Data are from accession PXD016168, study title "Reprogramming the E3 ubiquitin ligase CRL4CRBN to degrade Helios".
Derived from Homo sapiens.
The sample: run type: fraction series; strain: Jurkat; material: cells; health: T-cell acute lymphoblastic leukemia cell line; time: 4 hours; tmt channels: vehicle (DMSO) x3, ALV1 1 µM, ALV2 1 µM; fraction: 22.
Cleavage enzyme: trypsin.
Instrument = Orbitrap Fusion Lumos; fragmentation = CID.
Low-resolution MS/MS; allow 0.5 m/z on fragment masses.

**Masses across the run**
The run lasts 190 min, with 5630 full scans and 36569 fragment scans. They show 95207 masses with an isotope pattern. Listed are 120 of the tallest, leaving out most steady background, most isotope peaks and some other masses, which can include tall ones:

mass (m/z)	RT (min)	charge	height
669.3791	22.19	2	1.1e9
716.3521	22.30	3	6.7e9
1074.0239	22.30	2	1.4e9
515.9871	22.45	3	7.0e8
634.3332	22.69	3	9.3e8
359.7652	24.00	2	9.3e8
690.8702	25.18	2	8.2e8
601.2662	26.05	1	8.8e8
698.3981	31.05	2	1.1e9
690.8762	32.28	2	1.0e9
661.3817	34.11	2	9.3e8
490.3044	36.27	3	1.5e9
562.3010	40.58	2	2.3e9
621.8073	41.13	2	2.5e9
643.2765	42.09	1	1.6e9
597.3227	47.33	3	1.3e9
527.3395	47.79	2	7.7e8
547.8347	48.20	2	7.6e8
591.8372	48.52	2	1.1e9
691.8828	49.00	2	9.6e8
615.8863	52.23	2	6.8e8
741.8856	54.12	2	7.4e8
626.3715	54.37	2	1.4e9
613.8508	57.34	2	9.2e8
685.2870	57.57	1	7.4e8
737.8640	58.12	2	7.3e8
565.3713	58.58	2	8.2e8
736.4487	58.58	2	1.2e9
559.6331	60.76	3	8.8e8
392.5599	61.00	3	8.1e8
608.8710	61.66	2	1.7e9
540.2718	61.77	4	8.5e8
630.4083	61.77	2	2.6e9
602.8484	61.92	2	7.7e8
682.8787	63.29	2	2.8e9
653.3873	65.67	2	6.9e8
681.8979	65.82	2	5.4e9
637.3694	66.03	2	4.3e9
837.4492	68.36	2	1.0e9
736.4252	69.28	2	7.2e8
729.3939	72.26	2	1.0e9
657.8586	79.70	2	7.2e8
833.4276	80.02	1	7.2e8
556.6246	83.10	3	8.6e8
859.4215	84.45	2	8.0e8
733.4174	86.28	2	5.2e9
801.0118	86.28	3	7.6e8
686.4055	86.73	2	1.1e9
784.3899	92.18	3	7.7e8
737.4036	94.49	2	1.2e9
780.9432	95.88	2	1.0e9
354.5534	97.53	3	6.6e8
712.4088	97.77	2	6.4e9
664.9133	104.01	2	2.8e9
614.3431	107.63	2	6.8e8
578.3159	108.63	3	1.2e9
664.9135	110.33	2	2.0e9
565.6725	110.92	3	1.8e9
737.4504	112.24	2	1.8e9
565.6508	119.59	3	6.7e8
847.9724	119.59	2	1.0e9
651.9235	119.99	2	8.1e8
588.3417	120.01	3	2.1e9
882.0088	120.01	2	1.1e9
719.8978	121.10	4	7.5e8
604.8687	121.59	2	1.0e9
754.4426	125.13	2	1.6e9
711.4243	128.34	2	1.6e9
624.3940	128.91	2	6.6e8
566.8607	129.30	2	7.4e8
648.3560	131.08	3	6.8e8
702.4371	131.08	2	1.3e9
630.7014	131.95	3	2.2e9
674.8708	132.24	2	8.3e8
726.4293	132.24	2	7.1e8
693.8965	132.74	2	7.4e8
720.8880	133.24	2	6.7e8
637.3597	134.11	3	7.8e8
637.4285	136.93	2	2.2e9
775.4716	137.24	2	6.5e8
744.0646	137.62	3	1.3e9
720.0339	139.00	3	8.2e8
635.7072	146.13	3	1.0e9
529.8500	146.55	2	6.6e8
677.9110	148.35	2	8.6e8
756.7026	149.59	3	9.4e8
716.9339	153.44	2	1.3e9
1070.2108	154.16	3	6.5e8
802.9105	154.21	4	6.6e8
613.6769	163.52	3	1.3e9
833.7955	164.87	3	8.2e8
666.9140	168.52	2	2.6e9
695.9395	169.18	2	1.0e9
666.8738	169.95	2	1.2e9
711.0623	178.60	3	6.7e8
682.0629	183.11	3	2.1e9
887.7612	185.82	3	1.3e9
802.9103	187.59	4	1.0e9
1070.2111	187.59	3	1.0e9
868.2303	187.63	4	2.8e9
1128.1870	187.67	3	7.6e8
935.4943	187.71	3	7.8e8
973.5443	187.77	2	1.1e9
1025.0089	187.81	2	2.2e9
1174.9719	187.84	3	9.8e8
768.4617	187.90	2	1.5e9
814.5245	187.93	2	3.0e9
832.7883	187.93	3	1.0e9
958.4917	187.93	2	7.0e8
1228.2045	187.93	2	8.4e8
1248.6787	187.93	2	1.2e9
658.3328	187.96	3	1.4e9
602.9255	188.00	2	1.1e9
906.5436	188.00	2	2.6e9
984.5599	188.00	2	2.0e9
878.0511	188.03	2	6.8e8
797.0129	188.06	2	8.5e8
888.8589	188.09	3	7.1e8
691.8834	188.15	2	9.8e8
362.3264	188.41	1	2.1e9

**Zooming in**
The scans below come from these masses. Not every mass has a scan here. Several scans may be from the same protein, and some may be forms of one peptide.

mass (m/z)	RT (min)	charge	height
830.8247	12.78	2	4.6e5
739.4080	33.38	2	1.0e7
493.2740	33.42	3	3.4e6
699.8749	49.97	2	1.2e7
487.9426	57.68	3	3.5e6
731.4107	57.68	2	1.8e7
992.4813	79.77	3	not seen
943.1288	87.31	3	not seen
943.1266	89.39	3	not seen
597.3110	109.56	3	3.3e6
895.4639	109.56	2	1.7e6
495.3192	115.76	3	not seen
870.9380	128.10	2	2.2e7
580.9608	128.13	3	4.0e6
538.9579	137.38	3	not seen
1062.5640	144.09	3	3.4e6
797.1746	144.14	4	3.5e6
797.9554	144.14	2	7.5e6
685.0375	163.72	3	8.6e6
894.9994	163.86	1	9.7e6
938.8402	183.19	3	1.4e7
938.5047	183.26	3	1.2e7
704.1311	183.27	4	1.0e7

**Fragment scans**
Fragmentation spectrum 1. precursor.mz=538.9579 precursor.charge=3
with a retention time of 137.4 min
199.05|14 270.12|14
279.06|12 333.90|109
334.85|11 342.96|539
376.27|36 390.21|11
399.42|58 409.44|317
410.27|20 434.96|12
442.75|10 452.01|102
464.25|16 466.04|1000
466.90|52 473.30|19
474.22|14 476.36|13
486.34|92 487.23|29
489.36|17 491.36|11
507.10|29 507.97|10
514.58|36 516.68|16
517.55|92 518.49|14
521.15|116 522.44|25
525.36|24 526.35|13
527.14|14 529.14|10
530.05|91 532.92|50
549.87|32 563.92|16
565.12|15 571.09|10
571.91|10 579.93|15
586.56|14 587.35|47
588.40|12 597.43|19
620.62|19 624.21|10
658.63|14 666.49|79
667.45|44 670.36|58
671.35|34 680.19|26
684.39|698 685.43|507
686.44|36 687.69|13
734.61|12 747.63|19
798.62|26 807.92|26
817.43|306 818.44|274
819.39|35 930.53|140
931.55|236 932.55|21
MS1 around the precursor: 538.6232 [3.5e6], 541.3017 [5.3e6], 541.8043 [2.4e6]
Peaks accounted for: 486.34 -> y4, 587.35 -> y5, 684.39 -> y6, 342.96 -> y6(2+), 399.42 -> y7(2+), 670.36 -> b4, 817.43 -> b5, 409.44 -> b5(2+), 930.53 -> b6, 466.04 -> b6(2+), 333.90 -> y6-H2O(2+), 487.23 -> y4 M+1, 588.40 -> y5 M+1
Leading candidate: (tmt)-DPPMFIPTPVDR with an M+1 precursor (high)

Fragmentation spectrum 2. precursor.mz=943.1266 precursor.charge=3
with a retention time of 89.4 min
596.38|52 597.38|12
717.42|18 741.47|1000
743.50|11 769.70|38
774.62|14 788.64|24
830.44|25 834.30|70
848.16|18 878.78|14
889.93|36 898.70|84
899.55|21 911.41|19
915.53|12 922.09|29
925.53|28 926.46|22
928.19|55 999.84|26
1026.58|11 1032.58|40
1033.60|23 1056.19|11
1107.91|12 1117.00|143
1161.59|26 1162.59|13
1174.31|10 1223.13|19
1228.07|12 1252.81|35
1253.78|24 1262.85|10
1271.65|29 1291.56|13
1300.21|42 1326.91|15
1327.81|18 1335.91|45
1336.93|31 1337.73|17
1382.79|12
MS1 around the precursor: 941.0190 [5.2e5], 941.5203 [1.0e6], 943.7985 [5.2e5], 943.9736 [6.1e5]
Peaks accounted for: 1252.81 -> y14, 769.70 -> y16(2+), 898.70 -> y18(2+), 1117.00 -> y22(2+), 596.38 -> b4, 1032.58 -> b8, 1161.59 -> b9, 788.64 -> b12(2+), 597.38 -> b4 M+1, 1033.60 -> b8 M+1, 1162.59 -> b9 M+1, 1253.78 -> y14 M+1
Leading candidate: (tmt)-GPPDFSSDEEREPT(fo)PVLGSGAAAAGR (fairly high)

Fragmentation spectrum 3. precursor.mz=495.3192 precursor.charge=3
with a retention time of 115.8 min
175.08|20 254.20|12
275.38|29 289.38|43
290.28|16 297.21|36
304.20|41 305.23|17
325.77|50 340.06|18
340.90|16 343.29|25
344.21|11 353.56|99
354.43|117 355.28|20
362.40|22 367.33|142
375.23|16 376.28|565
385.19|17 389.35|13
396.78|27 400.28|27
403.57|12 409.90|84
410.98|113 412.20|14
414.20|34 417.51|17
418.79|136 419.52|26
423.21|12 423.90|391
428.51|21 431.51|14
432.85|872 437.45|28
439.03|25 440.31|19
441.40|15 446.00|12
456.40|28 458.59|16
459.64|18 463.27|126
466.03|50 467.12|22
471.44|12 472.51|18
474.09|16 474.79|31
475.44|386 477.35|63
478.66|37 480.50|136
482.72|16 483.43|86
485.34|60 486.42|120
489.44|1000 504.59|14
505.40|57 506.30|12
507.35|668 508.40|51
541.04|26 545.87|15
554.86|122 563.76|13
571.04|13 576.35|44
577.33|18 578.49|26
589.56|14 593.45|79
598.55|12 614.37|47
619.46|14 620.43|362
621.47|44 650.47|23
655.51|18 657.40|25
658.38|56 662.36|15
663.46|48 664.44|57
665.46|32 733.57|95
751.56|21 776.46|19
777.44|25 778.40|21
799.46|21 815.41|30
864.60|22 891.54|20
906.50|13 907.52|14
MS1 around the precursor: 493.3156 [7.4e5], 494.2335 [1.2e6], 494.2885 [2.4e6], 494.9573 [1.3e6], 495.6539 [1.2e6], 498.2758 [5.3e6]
Peaks accounted for: 376.28 -> y1, 507.35 -> y2, 620.43 -> y3, 733.57 -> y4, 343.29 -> b1, 456.40 -> b2, 593.45 -> b3, 650.47 -> b4, 325.77 -> b4(2+), 751.56 -> b5, 864.60 -> b6, 432.85 -> b6(2+), 554.86 -> b8(2+), 423.90 -> b6-H2O(2+), 480.50 -> b7-H2O(2+), 367.33 -> y4(2+) or b5-H2O(2+), 508.40 -> y2 M+1, 621.47 -> y3 M+1
Leading candidate: (tmt)-LLHGTLIMK(tmt) (high)

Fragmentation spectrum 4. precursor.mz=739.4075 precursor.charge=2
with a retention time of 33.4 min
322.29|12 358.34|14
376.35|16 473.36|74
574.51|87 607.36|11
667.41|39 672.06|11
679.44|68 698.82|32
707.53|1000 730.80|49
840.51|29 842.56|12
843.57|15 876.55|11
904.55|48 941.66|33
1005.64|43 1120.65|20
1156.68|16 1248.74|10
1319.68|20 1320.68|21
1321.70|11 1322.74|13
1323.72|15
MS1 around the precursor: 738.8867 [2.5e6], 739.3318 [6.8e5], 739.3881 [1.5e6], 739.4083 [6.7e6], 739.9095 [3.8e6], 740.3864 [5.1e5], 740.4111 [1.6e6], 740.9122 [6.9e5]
Peaks accounted for: 376.35 -> y1, 574.51 -> y3, 1005.64 -> y7, 1120.65 -> y8, 473.36 -> b3, 904.55 -> b7, 840.51 -> y6-H2O
Leading candidate: (tmt)-GADM(ox)NGLPTK(tmt) (fairly high)

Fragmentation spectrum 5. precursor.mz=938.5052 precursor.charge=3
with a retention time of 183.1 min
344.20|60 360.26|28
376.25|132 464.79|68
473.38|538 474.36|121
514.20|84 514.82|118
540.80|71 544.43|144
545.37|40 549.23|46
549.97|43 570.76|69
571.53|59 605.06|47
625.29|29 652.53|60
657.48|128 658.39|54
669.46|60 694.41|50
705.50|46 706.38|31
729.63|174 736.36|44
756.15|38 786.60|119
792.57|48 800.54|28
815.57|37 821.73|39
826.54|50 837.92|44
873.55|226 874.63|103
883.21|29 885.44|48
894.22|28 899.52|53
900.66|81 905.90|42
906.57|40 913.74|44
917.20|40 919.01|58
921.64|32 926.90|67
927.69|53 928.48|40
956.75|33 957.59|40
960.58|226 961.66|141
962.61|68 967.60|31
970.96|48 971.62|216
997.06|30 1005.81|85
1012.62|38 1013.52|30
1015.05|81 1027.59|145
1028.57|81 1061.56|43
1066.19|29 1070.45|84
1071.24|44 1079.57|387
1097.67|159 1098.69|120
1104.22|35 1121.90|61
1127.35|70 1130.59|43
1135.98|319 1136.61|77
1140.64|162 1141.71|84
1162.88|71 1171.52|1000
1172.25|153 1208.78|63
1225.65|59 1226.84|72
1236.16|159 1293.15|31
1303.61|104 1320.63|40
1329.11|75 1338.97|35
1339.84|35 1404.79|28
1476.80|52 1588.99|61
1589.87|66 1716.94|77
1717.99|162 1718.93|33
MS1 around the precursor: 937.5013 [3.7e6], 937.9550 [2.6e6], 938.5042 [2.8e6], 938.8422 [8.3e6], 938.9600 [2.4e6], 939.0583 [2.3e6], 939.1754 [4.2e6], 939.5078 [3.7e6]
Peaks accounted for: 376.25 -> y1, 473.38 -> y2, 544.43 -> y3, 657.48 -> y4, 786.60 -> y5, 873.55 -> y6, 960.58 -> y7, 1097.67 -> y8, 1225.65 -> y9, 705.50 -> y11(2+), 756.15 -> y12(2+), 894.22 -> y14(2+), 344.20 -> b1, 669.46 -> b4, 800.54 -> b5, 1027.59 -> b7, 1140.64 -> b8, 1303.61 -> b9, 1404.79 -> b10, 1588.99 -> b12, 1716.94 -> b13, 1135.98 -> b18(2+), 1171.52 -> b19(2+), 729.63 -> b11-H2O(2+), 1005.81 -> b16-H2O(2+), 474.36 -> y2 M+1, 545.37 -> y3 M+1, 658.39 -> y4 M+1, 874.63 -> y6 M+1, 961.66 -> y7 M+1, 1028.57 -> b7 M+1, 1098.69 -> y8 M+1, 1141.71 -> b8 M+1, 1589.87 -> b12 M+1
Leading candidate: (tmt)-NPNNMQVLYTALQHSSELAPK(tmt) (high)

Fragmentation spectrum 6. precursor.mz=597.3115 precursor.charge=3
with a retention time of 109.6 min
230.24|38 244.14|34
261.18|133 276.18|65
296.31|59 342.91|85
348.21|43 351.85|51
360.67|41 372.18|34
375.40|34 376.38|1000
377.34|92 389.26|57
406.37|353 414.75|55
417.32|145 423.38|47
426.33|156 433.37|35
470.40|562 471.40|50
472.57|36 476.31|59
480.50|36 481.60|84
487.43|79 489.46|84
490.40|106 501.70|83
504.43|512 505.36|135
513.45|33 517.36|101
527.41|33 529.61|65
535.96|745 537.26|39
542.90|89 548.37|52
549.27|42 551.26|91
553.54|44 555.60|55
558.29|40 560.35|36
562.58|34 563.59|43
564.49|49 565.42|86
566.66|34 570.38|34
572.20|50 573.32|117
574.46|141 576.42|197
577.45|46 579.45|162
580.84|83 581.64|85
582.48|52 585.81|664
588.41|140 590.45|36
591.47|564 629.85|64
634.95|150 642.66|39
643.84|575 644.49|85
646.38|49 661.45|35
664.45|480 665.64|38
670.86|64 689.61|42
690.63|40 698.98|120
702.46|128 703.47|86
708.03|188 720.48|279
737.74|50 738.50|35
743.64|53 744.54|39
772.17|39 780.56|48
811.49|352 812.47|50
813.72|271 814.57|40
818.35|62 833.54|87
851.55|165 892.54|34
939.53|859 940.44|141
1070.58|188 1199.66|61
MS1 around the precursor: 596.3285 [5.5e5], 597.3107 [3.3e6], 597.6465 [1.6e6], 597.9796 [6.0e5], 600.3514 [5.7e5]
Peaks accounted for: 376.38 -> y1, 504.43 -> y2, 591.47 -> y3, 720.48 -> y4, 851.55 -> y5, 426.33 -> y5(2+), 490.40 -> y6(2+), 517.36 -> b3, 664.45 -> b4, 811.49 -> b5, 406.37 -> b5(2+), 939.53 -> b6, 470.40 -> b6(2+), 1070.58 -> b7, 535.96 -> b7(2+), 1199.66 -> b8, 643.84 -> b9(2+), 708.03 -> b10(2+), 487.43 -> y2-NH3, 574.46 -> y3-NH3, 833.54 -> y5-H2O, 417.32 -> y5-H2O(2+), 634.95 -> b9-H2O(2+), 698.98 -> b10-H2O(2+), 489.46 -> a3, 377.34 -> y1 M+1, 505.36 -> y2 M+1, 665.64 -> b4 M+1, 812.47 -> b5 M+1, 940.44 -> b6 M+1
Leading candidate: (tmt)-SAEFFQMESQK(tmt) (high)

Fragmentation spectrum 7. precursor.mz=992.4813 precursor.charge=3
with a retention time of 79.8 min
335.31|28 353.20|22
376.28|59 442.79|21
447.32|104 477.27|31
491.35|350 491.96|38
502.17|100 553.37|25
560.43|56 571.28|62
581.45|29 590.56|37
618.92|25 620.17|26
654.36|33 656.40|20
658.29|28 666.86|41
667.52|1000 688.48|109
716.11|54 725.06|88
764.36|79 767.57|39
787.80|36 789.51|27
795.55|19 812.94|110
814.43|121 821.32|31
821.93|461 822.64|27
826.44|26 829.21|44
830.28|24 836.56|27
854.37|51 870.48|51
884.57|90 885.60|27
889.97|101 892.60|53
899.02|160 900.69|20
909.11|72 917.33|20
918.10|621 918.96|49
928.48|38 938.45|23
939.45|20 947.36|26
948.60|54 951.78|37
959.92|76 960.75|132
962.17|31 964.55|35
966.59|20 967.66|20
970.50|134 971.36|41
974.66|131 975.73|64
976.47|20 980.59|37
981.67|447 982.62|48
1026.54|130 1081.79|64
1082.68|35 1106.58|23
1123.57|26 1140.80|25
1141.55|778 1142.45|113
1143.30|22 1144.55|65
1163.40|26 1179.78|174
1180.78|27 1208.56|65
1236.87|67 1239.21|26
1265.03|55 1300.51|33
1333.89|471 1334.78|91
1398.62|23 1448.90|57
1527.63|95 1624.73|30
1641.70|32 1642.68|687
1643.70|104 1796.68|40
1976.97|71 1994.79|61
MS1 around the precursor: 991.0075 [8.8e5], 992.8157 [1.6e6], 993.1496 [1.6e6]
Peaks accounted for: 376.28 -> y1, 447.32 -> y2, 560.43 -> y3, 688.48 -> y4, 884.57 -> y6, 442.79 -> y6(2+), 981.67 -> y7, 491.35 -> y7(2+), 1179.78 -> y9, 1236.87 -> y10, 618.92 -> y10(2+), 1333.89 -> y11, 667.52 -> y11(2+), 1448.90 -> y12, 725.06 -> y12(2+), 789.51 -> y13(2+), 918.10 -> y15(2+), 1081.79 -> y18(2+), 553.37 -> b3, 654.36 -> b4, 814.43 -> b5, 1026.54 -> b7, 1141.55 -> b8, 571.28 -> b8(2+), 1398.62 -> b10, 1527.63 -> b11, 764.36 -> b11(2+), 1642.68 -> b12, 821.93 -> b12(2+), 870.48 -> b13(2+), 1796.68 -> b14, 899.02 -> b14(2+), 947.36 -> b15(2+), 1994.79 -> b16, 1144.55 -> b19(2+), 1208.56 -> b20(2+), 1265.03 -> b21(2+), 1123.57 -> b8-H2O, 812.94 -> b12-H2O(2+), 889.97 -> b14-H2O(2+), 938.45 -> b15-H2O(2+), 885.60 -> y6 M+1, 982.62 -> y7 M+1, 1142.45 -> b8 M+1, 1180.78 -> y9 M+1, 1334.78 -> y11 M+1, 1643.70 -> b12 M+1
Leading candidate: (tmt)-GHETC(cam)PDDPC(cam)EDPGPTPPVQLAK(tmt) (high)

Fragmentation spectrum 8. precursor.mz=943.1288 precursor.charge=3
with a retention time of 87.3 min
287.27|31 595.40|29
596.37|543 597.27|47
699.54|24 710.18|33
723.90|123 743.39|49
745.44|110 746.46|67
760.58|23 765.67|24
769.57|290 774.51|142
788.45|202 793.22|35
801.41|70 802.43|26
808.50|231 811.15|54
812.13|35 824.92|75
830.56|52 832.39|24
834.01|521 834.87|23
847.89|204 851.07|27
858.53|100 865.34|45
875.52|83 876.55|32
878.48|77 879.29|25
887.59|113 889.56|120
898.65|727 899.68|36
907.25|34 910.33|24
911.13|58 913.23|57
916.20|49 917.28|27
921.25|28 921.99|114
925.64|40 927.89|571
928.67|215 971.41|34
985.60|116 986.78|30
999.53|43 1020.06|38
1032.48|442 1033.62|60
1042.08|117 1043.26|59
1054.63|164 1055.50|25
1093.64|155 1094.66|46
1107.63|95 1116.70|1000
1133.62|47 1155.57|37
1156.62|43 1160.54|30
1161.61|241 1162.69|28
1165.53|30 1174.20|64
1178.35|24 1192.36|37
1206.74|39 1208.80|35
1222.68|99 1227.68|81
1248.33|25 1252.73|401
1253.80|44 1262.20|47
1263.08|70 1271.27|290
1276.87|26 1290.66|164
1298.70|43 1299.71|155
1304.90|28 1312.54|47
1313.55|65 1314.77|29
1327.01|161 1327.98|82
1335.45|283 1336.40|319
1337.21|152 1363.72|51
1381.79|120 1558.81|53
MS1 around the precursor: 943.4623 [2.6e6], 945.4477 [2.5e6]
The same precursor as scan 2, but 2 min earlier. A modification may sit on another residue here, which would move the fragments between the two sites. The peaks in common include that scan's b4, b8, b9, b12(2+), y14, y16(2+), y18(2+) and y22(2+).
Peaks accounted for: 745.44 -> y9, 858.53 -> y10, 1054.63 -> y12, 1252.73 -> y14, 1381.79 -> y15, 769.57 -> y16(2+), 834.01 -> y17(2+), 898.65 -> y18(2+), 999.53 -> y20(2+), 1116.70 -> y22(2+), 1174.20 -> y23(2+), 1222.68 -> y24(2+), 1271.27 -> y25(2+), 847.89 -> y25(3+), 287.27 -> b1, 596.37 -> b4, 743.39 -> b5, 830.56 -> b6, 1032.48 -> b8, 1161.61 -> b9, 1290.66 -> b10, 723.90 -> b11(2+), 788.45 -> b12(2+), 887.59 -> b14(2+), 985.60 -> b16(2+), 1042.08 -> b17(2+), 1156.62 -> b20(2+), 1227.68 -> b22(2+), 1298.70 -> b24(2+), 1327.01 -> b25(2+), 1363.72 -> y15-H2O, 1107.63 -> y22-H2O(2+), 1558.81 -> b12-NH3, 1133.62 -> a9, 889.56 -> a7 or y18-H2O(2+), 597.27 -> b4 M+1, 746.46 -> y9 M+1, 1033.62 -> b8 M+1, 1055.50 -> y12 M+1, 1162.69 -> b9 M+1, 1253.80 -> y14 M+1
Leading candidate: (tmt)-GPPDFSSDEEREPTPVLGS(fo)GAAAAGR (fairly high)

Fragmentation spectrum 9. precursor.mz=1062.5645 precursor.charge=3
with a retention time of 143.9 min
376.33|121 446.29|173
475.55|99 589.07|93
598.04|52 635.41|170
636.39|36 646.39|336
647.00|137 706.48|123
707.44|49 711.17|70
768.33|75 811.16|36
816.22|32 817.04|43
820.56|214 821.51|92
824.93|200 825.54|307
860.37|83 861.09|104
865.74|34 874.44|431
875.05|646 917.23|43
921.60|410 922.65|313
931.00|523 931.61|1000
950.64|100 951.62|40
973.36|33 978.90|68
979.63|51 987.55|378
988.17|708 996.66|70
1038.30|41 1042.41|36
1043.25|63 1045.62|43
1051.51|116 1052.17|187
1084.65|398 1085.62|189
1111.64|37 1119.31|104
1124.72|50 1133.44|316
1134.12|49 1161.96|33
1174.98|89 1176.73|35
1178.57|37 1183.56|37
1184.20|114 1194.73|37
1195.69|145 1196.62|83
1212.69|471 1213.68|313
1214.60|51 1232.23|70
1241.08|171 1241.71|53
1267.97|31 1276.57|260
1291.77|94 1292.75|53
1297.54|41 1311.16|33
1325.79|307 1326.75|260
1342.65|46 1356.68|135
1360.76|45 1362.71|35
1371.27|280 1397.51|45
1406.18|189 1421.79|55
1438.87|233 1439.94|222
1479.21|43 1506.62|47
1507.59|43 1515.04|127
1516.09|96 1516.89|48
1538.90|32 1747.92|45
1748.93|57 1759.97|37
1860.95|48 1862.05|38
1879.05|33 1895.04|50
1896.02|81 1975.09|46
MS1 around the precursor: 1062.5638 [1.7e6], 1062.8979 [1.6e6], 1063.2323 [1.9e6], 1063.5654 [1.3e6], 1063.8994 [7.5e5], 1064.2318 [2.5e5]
Peaks accounted for: 376.33 -> y1, 475.55 -> y2, 635.41 -> y3, 706.48 -> y4, 820.56 -> y5, 921.60 -> y6, 1084.65 -> y7, 1212.69 -> y8, 1325.79 -> y9, 1438.87 -> y10, 1895.04 -> y14, 1297.54 -> y18(2+), 446.29 -> b2, 950.64 -> b4, 1176.73 -> b6, 589.07 -> b6(2+), 1291.77 -> b7, 646.39 -> b7(2+), 824.93 -> b10(2+), 1747.92 -> b11, 874.44 -> b11(2+), 1860.95 -> b12, 931.00 -> b12(2+), 987.55 -> b13(2+), 1051.51 -> b14(2+), 1133.44 -> b15(2+), 1241.08 -> b17(2+), 1276.57 -> b18(2+), 1406.18 -> b20(2+), 1194.73 -> y8-H2O, 1195.69 -> y8-NH3, 1421.79 -> y10-NH3, 996.66 -> y15-H2O(2+), 1174.98 -> b16-H2O(2+), 636.39 -> y3 M+1, 707.44 -> y4 M+1, 821.51 -> y5 M+1, 951.62 -> b4 M+1, 1085.62 -> y7 M+1, 1196.62 -> y8-NH3 M+1, 1213.68 -> y8 M+1, 1292.75 -> b7 M+1, 1326.75 -> y9 M+1, 1439.94 -> y10 M+1, 1862.05 -> b12 M+1
Leading candidate: (tmt)-TDFK(tmt)PEDENNVLIQYTNAC(cam)VK(tmt) (high)

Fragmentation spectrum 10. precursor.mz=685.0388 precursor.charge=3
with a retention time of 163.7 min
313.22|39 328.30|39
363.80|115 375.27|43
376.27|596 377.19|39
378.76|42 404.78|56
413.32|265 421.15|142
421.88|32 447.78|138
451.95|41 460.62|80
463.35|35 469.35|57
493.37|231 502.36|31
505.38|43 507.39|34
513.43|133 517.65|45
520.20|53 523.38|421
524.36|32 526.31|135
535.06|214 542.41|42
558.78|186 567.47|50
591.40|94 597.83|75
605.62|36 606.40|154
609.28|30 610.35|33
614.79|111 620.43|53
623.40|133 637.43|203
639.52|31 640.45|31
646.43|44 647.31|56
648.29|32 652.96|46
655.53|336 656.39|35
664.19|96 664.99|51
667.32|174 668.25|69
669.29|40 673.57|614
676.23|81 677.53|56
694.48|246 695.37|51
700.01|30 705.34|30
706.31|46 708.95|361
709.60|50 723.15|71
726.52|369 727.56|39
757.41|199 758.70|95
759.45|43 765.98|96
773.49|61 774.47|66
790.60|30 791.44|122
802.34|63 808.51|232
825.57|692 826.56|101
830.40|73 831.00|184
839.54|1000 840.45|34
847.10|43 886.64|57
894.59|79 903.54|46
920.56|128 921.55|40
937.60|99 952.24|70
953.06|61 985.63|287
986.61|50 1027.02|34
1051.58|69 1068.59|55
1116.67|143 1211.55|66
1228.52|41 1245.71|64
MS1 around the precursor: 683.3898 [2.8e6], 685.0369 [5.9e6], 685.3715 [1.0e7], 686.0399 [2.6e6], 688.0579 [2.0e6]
Peaks accounted for: 376.27 -> y1, 523.38 -> y2, 637.43 -> y3, 694.48 -> y4, 808.51 -> y5, 937.60 -> y6, 1068.59 -> y7, 535.06 -> y7(2+), 1228.52 -> y8, 614.79 -> y8(2+), 664.19 -> y9(2+), 542.41 -> b3, 655.53 -> b4, 726.52 -> b5, 363.80 -> b5(2+), 825.57 -> b6, 413.32 -> b6(2+), 985.63 -> b7, 493.37 -> b7(2+), 1116.67 -> b8, 558.78 -> b8(2+), 1245.71 -> b9, 623.40 -> b9(2+), 708.95 -> b11(2+), 765.98 -> b12(2+), 839.54 -> b13(2+), 505.38 -> y2-H2O, 620.43 -> y3-NH3, 791.44 -> y5-NH3, 920.56 -> y6-NH3, 377.19 -> y1 M+1, 656.39 -> b4 M+1, 695.37 -> y4 M+1, 727.56 -> b5 M+1, 826.56 -> b6 M+1, 921.55 -> y6-NH3 M+1, 986.61 -> b7 M+1
Leading candidate: (tmt)-IQAIAVC(cam)MENGNFK(tmt) (high)

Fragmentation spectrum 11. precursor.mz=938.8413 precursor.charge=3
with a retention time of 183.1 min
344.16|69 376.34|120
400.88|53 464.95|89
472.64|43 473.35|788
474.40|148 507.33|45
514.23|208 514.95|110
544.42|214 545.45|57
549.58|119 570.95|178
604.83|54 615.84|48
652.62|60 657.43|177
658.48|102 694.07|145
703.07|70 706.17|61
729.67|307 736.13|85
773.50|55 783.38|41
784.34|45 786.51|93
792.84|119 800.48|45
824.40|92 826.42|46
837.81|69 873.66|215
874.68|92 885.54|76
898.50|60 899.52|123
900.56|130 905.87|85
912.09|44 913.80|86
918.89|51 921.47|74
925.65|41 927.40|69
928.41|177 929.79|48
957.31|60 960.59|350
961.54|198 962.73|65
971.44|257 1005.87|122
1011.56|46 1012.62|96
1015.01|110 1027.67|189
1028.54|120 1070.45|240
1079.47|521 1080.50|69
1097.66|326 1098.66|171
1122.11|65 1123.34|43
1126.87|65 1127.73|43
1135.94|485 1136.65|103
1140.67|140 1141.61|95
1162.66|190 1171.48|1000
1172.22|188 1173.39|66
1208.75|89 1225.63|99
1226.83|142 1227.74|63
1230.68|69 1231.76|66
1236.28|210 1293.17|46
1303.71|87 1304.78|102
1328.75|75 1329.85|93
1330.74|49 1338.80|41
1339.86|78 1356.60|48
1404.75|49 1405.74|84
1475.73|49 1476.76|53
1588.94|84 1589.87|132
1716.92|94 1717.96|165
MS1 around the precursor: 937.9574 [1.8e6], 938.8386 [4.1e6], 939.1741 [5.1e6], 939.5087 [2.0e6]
Peaks accounted for: 376.34 -> y1, 473.35 -> y2, 544.42 -> y3, 657.43 -> y4, 786.51 -> y5, 873.66 -> y6, 960.59 -> y7, 1097.66 -> y8, 549.58 -> y8(2+), 1225.63 -> y9, 1338.80 -> y10, 824.40 -> y20(3+), 344.16 -> b1, 800.48 -> b5, 928.41 -> b6, 1027.67 -> b7, 1140.67 -> b8, 570.95 -> b8(2+), 1303.71 -> b9, 1404.75 -> b10, 703.07 -> b10(2+), 1475.73 -> b11, 1588.94 -> b12, 1716.92 -> b13, 971.44 -> b15(2+), 1015.01 -> b16(2+), 1079.47 -> b17(2+), 1135.94 -> b18(2+), 1171.48 -> b19(2+), 1208.75 -> y9-NH3, 1226.83 -> y20-H2O(2+), 783.38 -> b5-NH3, 694.07 -> b10-H2O(2+), 729.67 -> b11-H2O(2+), 474.40 -> y2 M+1, 545.45 -> y3 M+1, 874.68 -> y6 M+1, 961.54 -> y7 M+1, 1028.54 -> b7 M+1, 1098.66 -> y8 M+1, 1141.61 -> b8 M+1, 1476.76 -> b11 M+1
Leading candidate: (tmt)-NPNNMQVLYTALQHSSELAPK(tmt) with an M+1 precursor (fairly high); (tmt)-NPNNMQVLYTALQ(deam)HSSELAPK(tmt) (very low)

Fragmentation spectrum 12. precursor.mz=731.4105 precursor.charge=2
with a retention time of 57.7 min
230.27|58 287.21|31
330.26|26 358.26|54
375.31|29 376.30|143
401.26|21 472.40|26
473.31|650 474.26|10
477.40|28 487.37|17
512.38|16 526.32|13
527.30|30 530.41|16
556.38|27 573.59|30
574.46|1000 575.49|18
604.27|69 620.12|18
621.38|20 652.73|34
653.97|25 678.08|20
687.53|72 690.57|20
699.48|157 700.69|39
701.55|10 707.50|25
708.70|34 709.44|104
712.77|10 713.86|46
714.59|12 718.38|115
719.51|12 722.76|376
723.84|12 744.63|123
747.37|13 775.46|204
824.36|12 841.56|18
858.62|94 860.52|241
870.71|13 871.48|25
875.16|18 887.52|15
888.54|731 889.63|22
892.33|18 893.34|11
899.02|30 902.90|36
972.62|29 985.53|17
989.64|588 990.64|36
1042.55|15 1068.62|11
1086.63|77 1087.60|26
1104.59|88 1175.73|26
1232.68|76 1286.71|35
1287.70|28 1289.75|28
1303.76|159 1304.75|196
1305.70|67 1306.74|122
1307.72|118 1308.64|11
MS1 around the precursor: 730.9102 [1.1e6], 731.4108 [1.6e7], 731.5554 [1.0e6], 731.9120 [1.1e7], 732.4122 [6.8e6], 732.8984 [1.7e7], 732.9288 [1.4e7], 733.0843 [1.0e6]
Against scan 4, the neutral mass is about 15.99 Da lighter. Shared peaks include scan 4's b3, y1 and y3. Shifted by that mass: scan 4's b7 to 888.54, y7 to 989.64, y8 to 1104.59.
Peaks accounted for: 376.30 -> y1, 477.40 -> y2, 574.46 -> y3, 687.53 -> y4, 744.63 -> y5, 858.62 -> y6, 989.64 -> y7, 1104.59 -> y8, 1175.73 -> y9, 287.21 -> b1, 358.26 -> b2, 473.31 -> b3, 604.27 -> b4, 718.38 -> b5, 775.46 -> b6, 888.54 -> b7, 985.53 -> b8, 556.38 -> y3-H2O, 972.62 -> y7-NH3, 871.48 -> b7-NH3, 330.26 -> a2, 860.52 -> a7, 722.76 -> precursor-H2O(2+), 474.26 -> b3 M+1, 575.49 -> y3 M+1, 719.51 -> b5 M+1, 889.63 -> b7 M+1, 990.64 -> y7 M+1
Leading candidate: (tmt)-GADMNGLPTK(tmt) (high)

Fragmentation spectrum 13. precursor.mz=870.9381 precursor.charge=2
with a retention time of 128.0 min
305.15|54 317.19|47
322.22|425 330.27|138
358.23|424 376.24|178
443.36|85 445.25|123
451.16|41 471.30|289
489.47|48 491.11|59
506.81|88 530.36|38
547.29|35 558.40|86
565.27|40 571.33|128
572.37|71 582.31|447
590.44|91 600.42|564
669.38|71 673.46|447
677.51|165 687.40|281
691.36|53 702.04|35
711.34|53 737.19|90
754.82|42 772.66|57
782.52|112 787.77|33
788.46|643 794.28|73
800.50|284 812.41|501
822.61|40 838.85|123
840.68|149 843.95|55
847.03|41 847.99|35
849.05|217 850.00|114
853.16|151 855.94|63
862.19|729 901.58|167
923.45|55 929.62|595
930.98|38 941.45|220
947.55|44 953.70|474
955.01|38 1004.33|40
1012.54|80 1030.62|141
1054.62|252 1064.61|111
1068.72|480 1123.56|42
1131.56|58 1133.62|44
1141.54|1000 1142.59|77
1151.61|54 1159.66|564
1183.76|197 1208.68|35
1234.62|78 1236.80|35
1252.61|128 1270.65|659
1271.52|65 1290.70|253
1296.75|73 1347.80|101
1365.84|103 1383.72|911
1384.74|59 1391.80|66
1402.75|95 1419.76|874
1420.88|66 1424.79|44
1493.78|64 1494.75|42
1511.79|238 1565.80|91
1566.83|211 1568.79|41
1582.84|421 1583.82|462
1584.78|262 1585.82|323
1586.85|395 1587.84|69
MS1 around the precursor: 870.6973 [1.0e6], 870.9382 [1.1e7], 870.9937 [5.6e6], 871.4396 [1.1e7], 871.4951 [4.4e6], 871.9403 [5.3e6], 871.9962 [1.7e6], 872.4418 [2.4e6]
Peaks accounted for: 322.22 -> y2, 451.16 -> y3, 582.31 -> y4, 711.34 -> y5, 812.41 -> y6, 941.45 -> y7, 1054.62 -> y8, 1141.54 -> y9, 571.33 -> y9(2+), 1270.65 -> y10, 1383.72 -> y11, 358.23 -> b1, 600.42 -> b3, 687.40 -> b4, 800.50 -> b5, 929.62 -> b6, 1030.62 -> b7, 1159.66 -> b8, 1290.70 -> b9, 1419.76 -> b10, 1566.83 -> b11, 305.15 -> y2-NH3, 565.27 -> y4-NH3, 923.45 -> y7-H2O, 1123.56 -> y9-H2O, 1252.61 -> y10-H2O, 669.38 -> b4-H2O, 782.52 -> b5-H2O, 1012.54 -> b7-H2O, 1402.75 -> b10-NH3, 330.27 -> a1, 443.36 -> a2, 772.66 -> a5, 901.58 -> a6, 1391.80 -> a10, 471.30 -> b2 or y7(2+), 862.19 -> precursor-H2O(2+), 1271.52 -> y10 M+1, 1384.74 -> y11 M+1, 1420.88 -> b10 M+1
Leading candidate: (tmt)-QIESLETEMEFR (high)

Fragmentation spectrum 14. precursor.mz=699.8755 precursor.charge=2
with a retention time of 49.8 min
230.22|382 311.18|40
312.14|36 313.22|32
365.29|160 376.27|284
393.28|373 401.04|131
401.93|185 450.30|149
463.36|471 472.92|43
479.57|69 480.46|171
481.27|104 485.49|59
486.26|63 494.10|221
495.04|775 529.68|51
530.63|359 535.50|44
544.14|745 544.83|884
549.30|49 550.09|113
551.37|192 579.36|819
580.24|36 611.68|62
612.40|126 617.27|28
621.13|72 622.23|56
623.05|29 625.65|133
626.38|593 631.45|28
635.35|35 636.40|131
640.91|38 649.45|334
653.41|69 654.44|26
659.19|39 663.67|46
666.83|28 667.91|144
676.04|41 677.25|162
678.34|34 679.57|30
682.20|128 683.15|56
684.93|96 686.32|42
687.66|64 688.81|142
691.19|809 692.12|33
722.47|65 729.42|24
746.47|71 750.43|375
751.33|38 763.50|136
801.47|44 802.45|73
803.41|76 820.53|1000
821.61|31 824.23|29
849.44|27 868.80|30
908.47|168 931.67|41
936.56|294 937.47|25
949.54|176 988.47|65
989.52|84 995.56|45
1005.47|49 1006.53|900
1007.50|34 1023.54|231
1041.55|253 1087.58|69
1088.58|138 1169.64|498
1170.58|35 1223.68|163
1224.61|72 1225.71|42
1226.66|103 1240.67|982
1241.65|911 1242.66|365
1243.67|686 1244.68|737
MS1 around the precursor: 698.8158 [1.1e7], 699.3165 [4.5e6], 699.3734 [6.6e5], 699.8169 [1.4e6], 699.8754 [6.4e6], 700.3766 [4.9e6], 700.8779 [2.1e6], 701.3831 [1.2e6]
Peaks accounted for: 376.27 -> y1, 463.36 -> y2, 649.45 -> y3, 763.50 -> y4, 820.53 -> y5, 949.54 -> y6, 1006.53 -> y7, 393.28 -> b1, 450.30 -> b2, 579.36 -> b3, 636.40 -> b4, 750.43 -> b5, 936.56 -> b6, 1023.54 -> b7, 631.45 -> y3-H2O, 746.47 -> y4-NH3, 802.45 -> y5-H2O, 803.41 -> y5-NH3, 401.93 -> y5-H2O(2+), 988.47 -> y7-H2O, 989.52 -> y7-NH3, 1005.47 -> b7-H2O, 365.29 -> a1, 551.37 -> a3, 908.47 -> a6, 995.56 -> a7, 691.19 -> precursor-H2O(2+), 580.24 -> b3 M+1, 751.33 -> b5 M+1, 821.61 -> y5 M+1, 937.47 -> b6 M+1, 1007.50 -> y7 M+1
Leading candidate: (tmt)-YGEGNWSK(tmt) (high)

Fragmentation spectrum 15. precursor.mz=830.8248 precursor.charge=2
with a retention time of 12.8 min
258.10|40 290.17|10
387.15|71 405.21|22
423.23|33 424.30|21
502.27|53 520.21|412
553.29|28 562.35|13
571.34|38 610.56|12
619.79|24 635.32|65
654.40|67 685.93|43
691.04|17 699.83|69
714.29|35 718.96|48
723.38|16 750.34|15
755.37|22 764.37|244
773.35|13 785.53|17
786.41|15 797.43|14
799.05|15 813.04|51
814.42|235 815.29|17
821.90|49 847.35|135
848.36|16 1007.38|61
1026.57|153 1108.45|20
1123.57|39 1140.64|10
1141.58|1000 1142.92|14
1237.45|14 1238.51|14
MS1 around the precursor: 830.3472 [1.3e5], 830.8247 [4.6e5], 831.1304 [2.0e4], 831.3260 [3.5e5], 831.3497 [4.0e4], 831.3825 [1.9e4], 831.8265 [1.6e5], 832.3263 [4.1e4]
Compared with scan 7, this peptide measures about 1314.79 Da lighter. Shared peaks include that scan's b3, b4, b5, b7, b8, b8(2+) and b11(2+).
Peaks accounted for: 423.23 -> y3, 520.21 -> y4, 635.32 -> y5, 847.35 -> y7, 1007.38 -> y8, 424.30 -> b2, 553.29 -> b3, 654.40 -> b4, 814.42 -> b5, 1026.57 -> b7, 1141.58 -> b8, 571.34 -> b8(2+), 619.79 -> b9(2+), 699.83 -> b10(2+), 764.37 -> b11(2+), 405.21 -> y3-H2O, 502.27 -> y4-H2O, 1123.57 -> b8-H2O, 821.90 -> precursor-H2O(2+), 815.29 -> b5 M+1, 848.36 -> y7 M+1
Leading candidate: (tmt)-GHETC(cam)PDDPC(cam)ED (high)

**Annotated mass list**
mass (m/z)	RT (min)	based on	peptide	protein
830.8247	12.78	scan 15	(tmt)-GHETC(cam)PDDPC(cam)ED	NCKAP5L
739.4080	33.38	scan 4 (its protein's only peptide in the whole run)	(tmt)-GADM(ox)NGLPTK(tmt)	C18orf32 (rests on one peptide)
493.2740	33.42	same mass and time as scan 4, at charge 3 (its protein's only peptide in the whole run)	(tmt)-GADM(ox)NGLPTK(tmt)	C18orf32 (rests on one peptide)
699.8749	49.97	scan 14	(tmt)-YGEGNWSK(tmt)	TERF1
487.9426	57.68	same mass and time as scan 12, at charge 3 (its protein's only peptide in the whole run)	(tmt)-GADMNGLPTK(tmt)	C18orf32 (rests on one peptide)
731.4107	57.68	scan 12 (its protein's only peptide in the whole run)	(tmt)-GADMNGLPTK(tmt)	C18orf32 (rests on one peptide)
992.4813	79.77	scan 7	(tmt)-GHETC(cam)PDDPC(cam)EDPGPTPPVQLAK(tmt)	NCKAP5L
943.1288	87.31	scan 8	(tmt)-GPPDFSSDEEREPTPVLGS(fo)GAAAAGR	TMPO
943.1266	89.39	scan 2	(tmt)-GPPDFSSDEEREPT(fo)PVLGSGAAAAGR	TMPO
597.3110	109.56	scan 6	(tmt)-SAEFFQMESQK(tmt)	CUL3
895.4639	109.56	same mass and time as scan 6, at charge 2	(tmt)-SAEFFQMESQK(tmt)	CUL3
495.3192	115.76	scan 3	(tmt)-LLHGTLIMK(tmt)	INTS11
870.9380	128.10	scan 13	(tmt)-QIESLETEMEFR	KIF4A
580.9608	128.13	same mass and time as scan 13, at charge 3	(tmt)-QIESLETEMEFR	KIF4A
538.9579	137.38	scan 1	(tmt)-DPPMFIPTPVDR with an M+1 precursor	NUP205
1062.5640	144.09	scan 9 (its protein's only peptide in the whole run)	(tmt)-TDFK(tmt)PEDENNVLIQYTNAC(cam)VK(tmt)	EXOC5 (rests on one peptide)
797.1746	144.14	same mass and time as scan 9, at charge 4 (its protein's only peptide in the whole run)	(tmt)-TDFK(tmt)PEDENNVLIQYTNAC(cam)VK(tmt)	EXOC5 (rests on one peptide)
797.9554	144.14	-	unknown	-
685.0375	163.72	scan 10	(tmt)-IQAIAVC(cam)MENGNFK(tmt)	TERF1
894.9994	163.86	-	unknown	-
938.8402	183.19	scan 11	(tmt)-NPNNMQVLYTALQHSSELAPK(tmt) with an M+1 precursor	INTS1
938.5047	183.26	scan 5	(tmt)-NPNNMQVLYTALQHSSELAPK(tmt)	INTS1
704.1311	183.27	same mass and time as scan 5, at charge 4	(tmt)-NPNNMQVLYTALQHSSELAPK(tmt)	INTS1

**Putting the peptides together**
- Scans 7 and 15: 2 peptides of Nck-associated protein 5-like (NCKAP5L, Q9HCH0). These scans cover residues 1210-1232 of its 1334 residues.
- Scans 10 and 14: 2 peptides of Telomeric repeat-binding factor 1 (TERF1, P54274). These scans cover residues 178-191 and 398-405 of its 439 residues.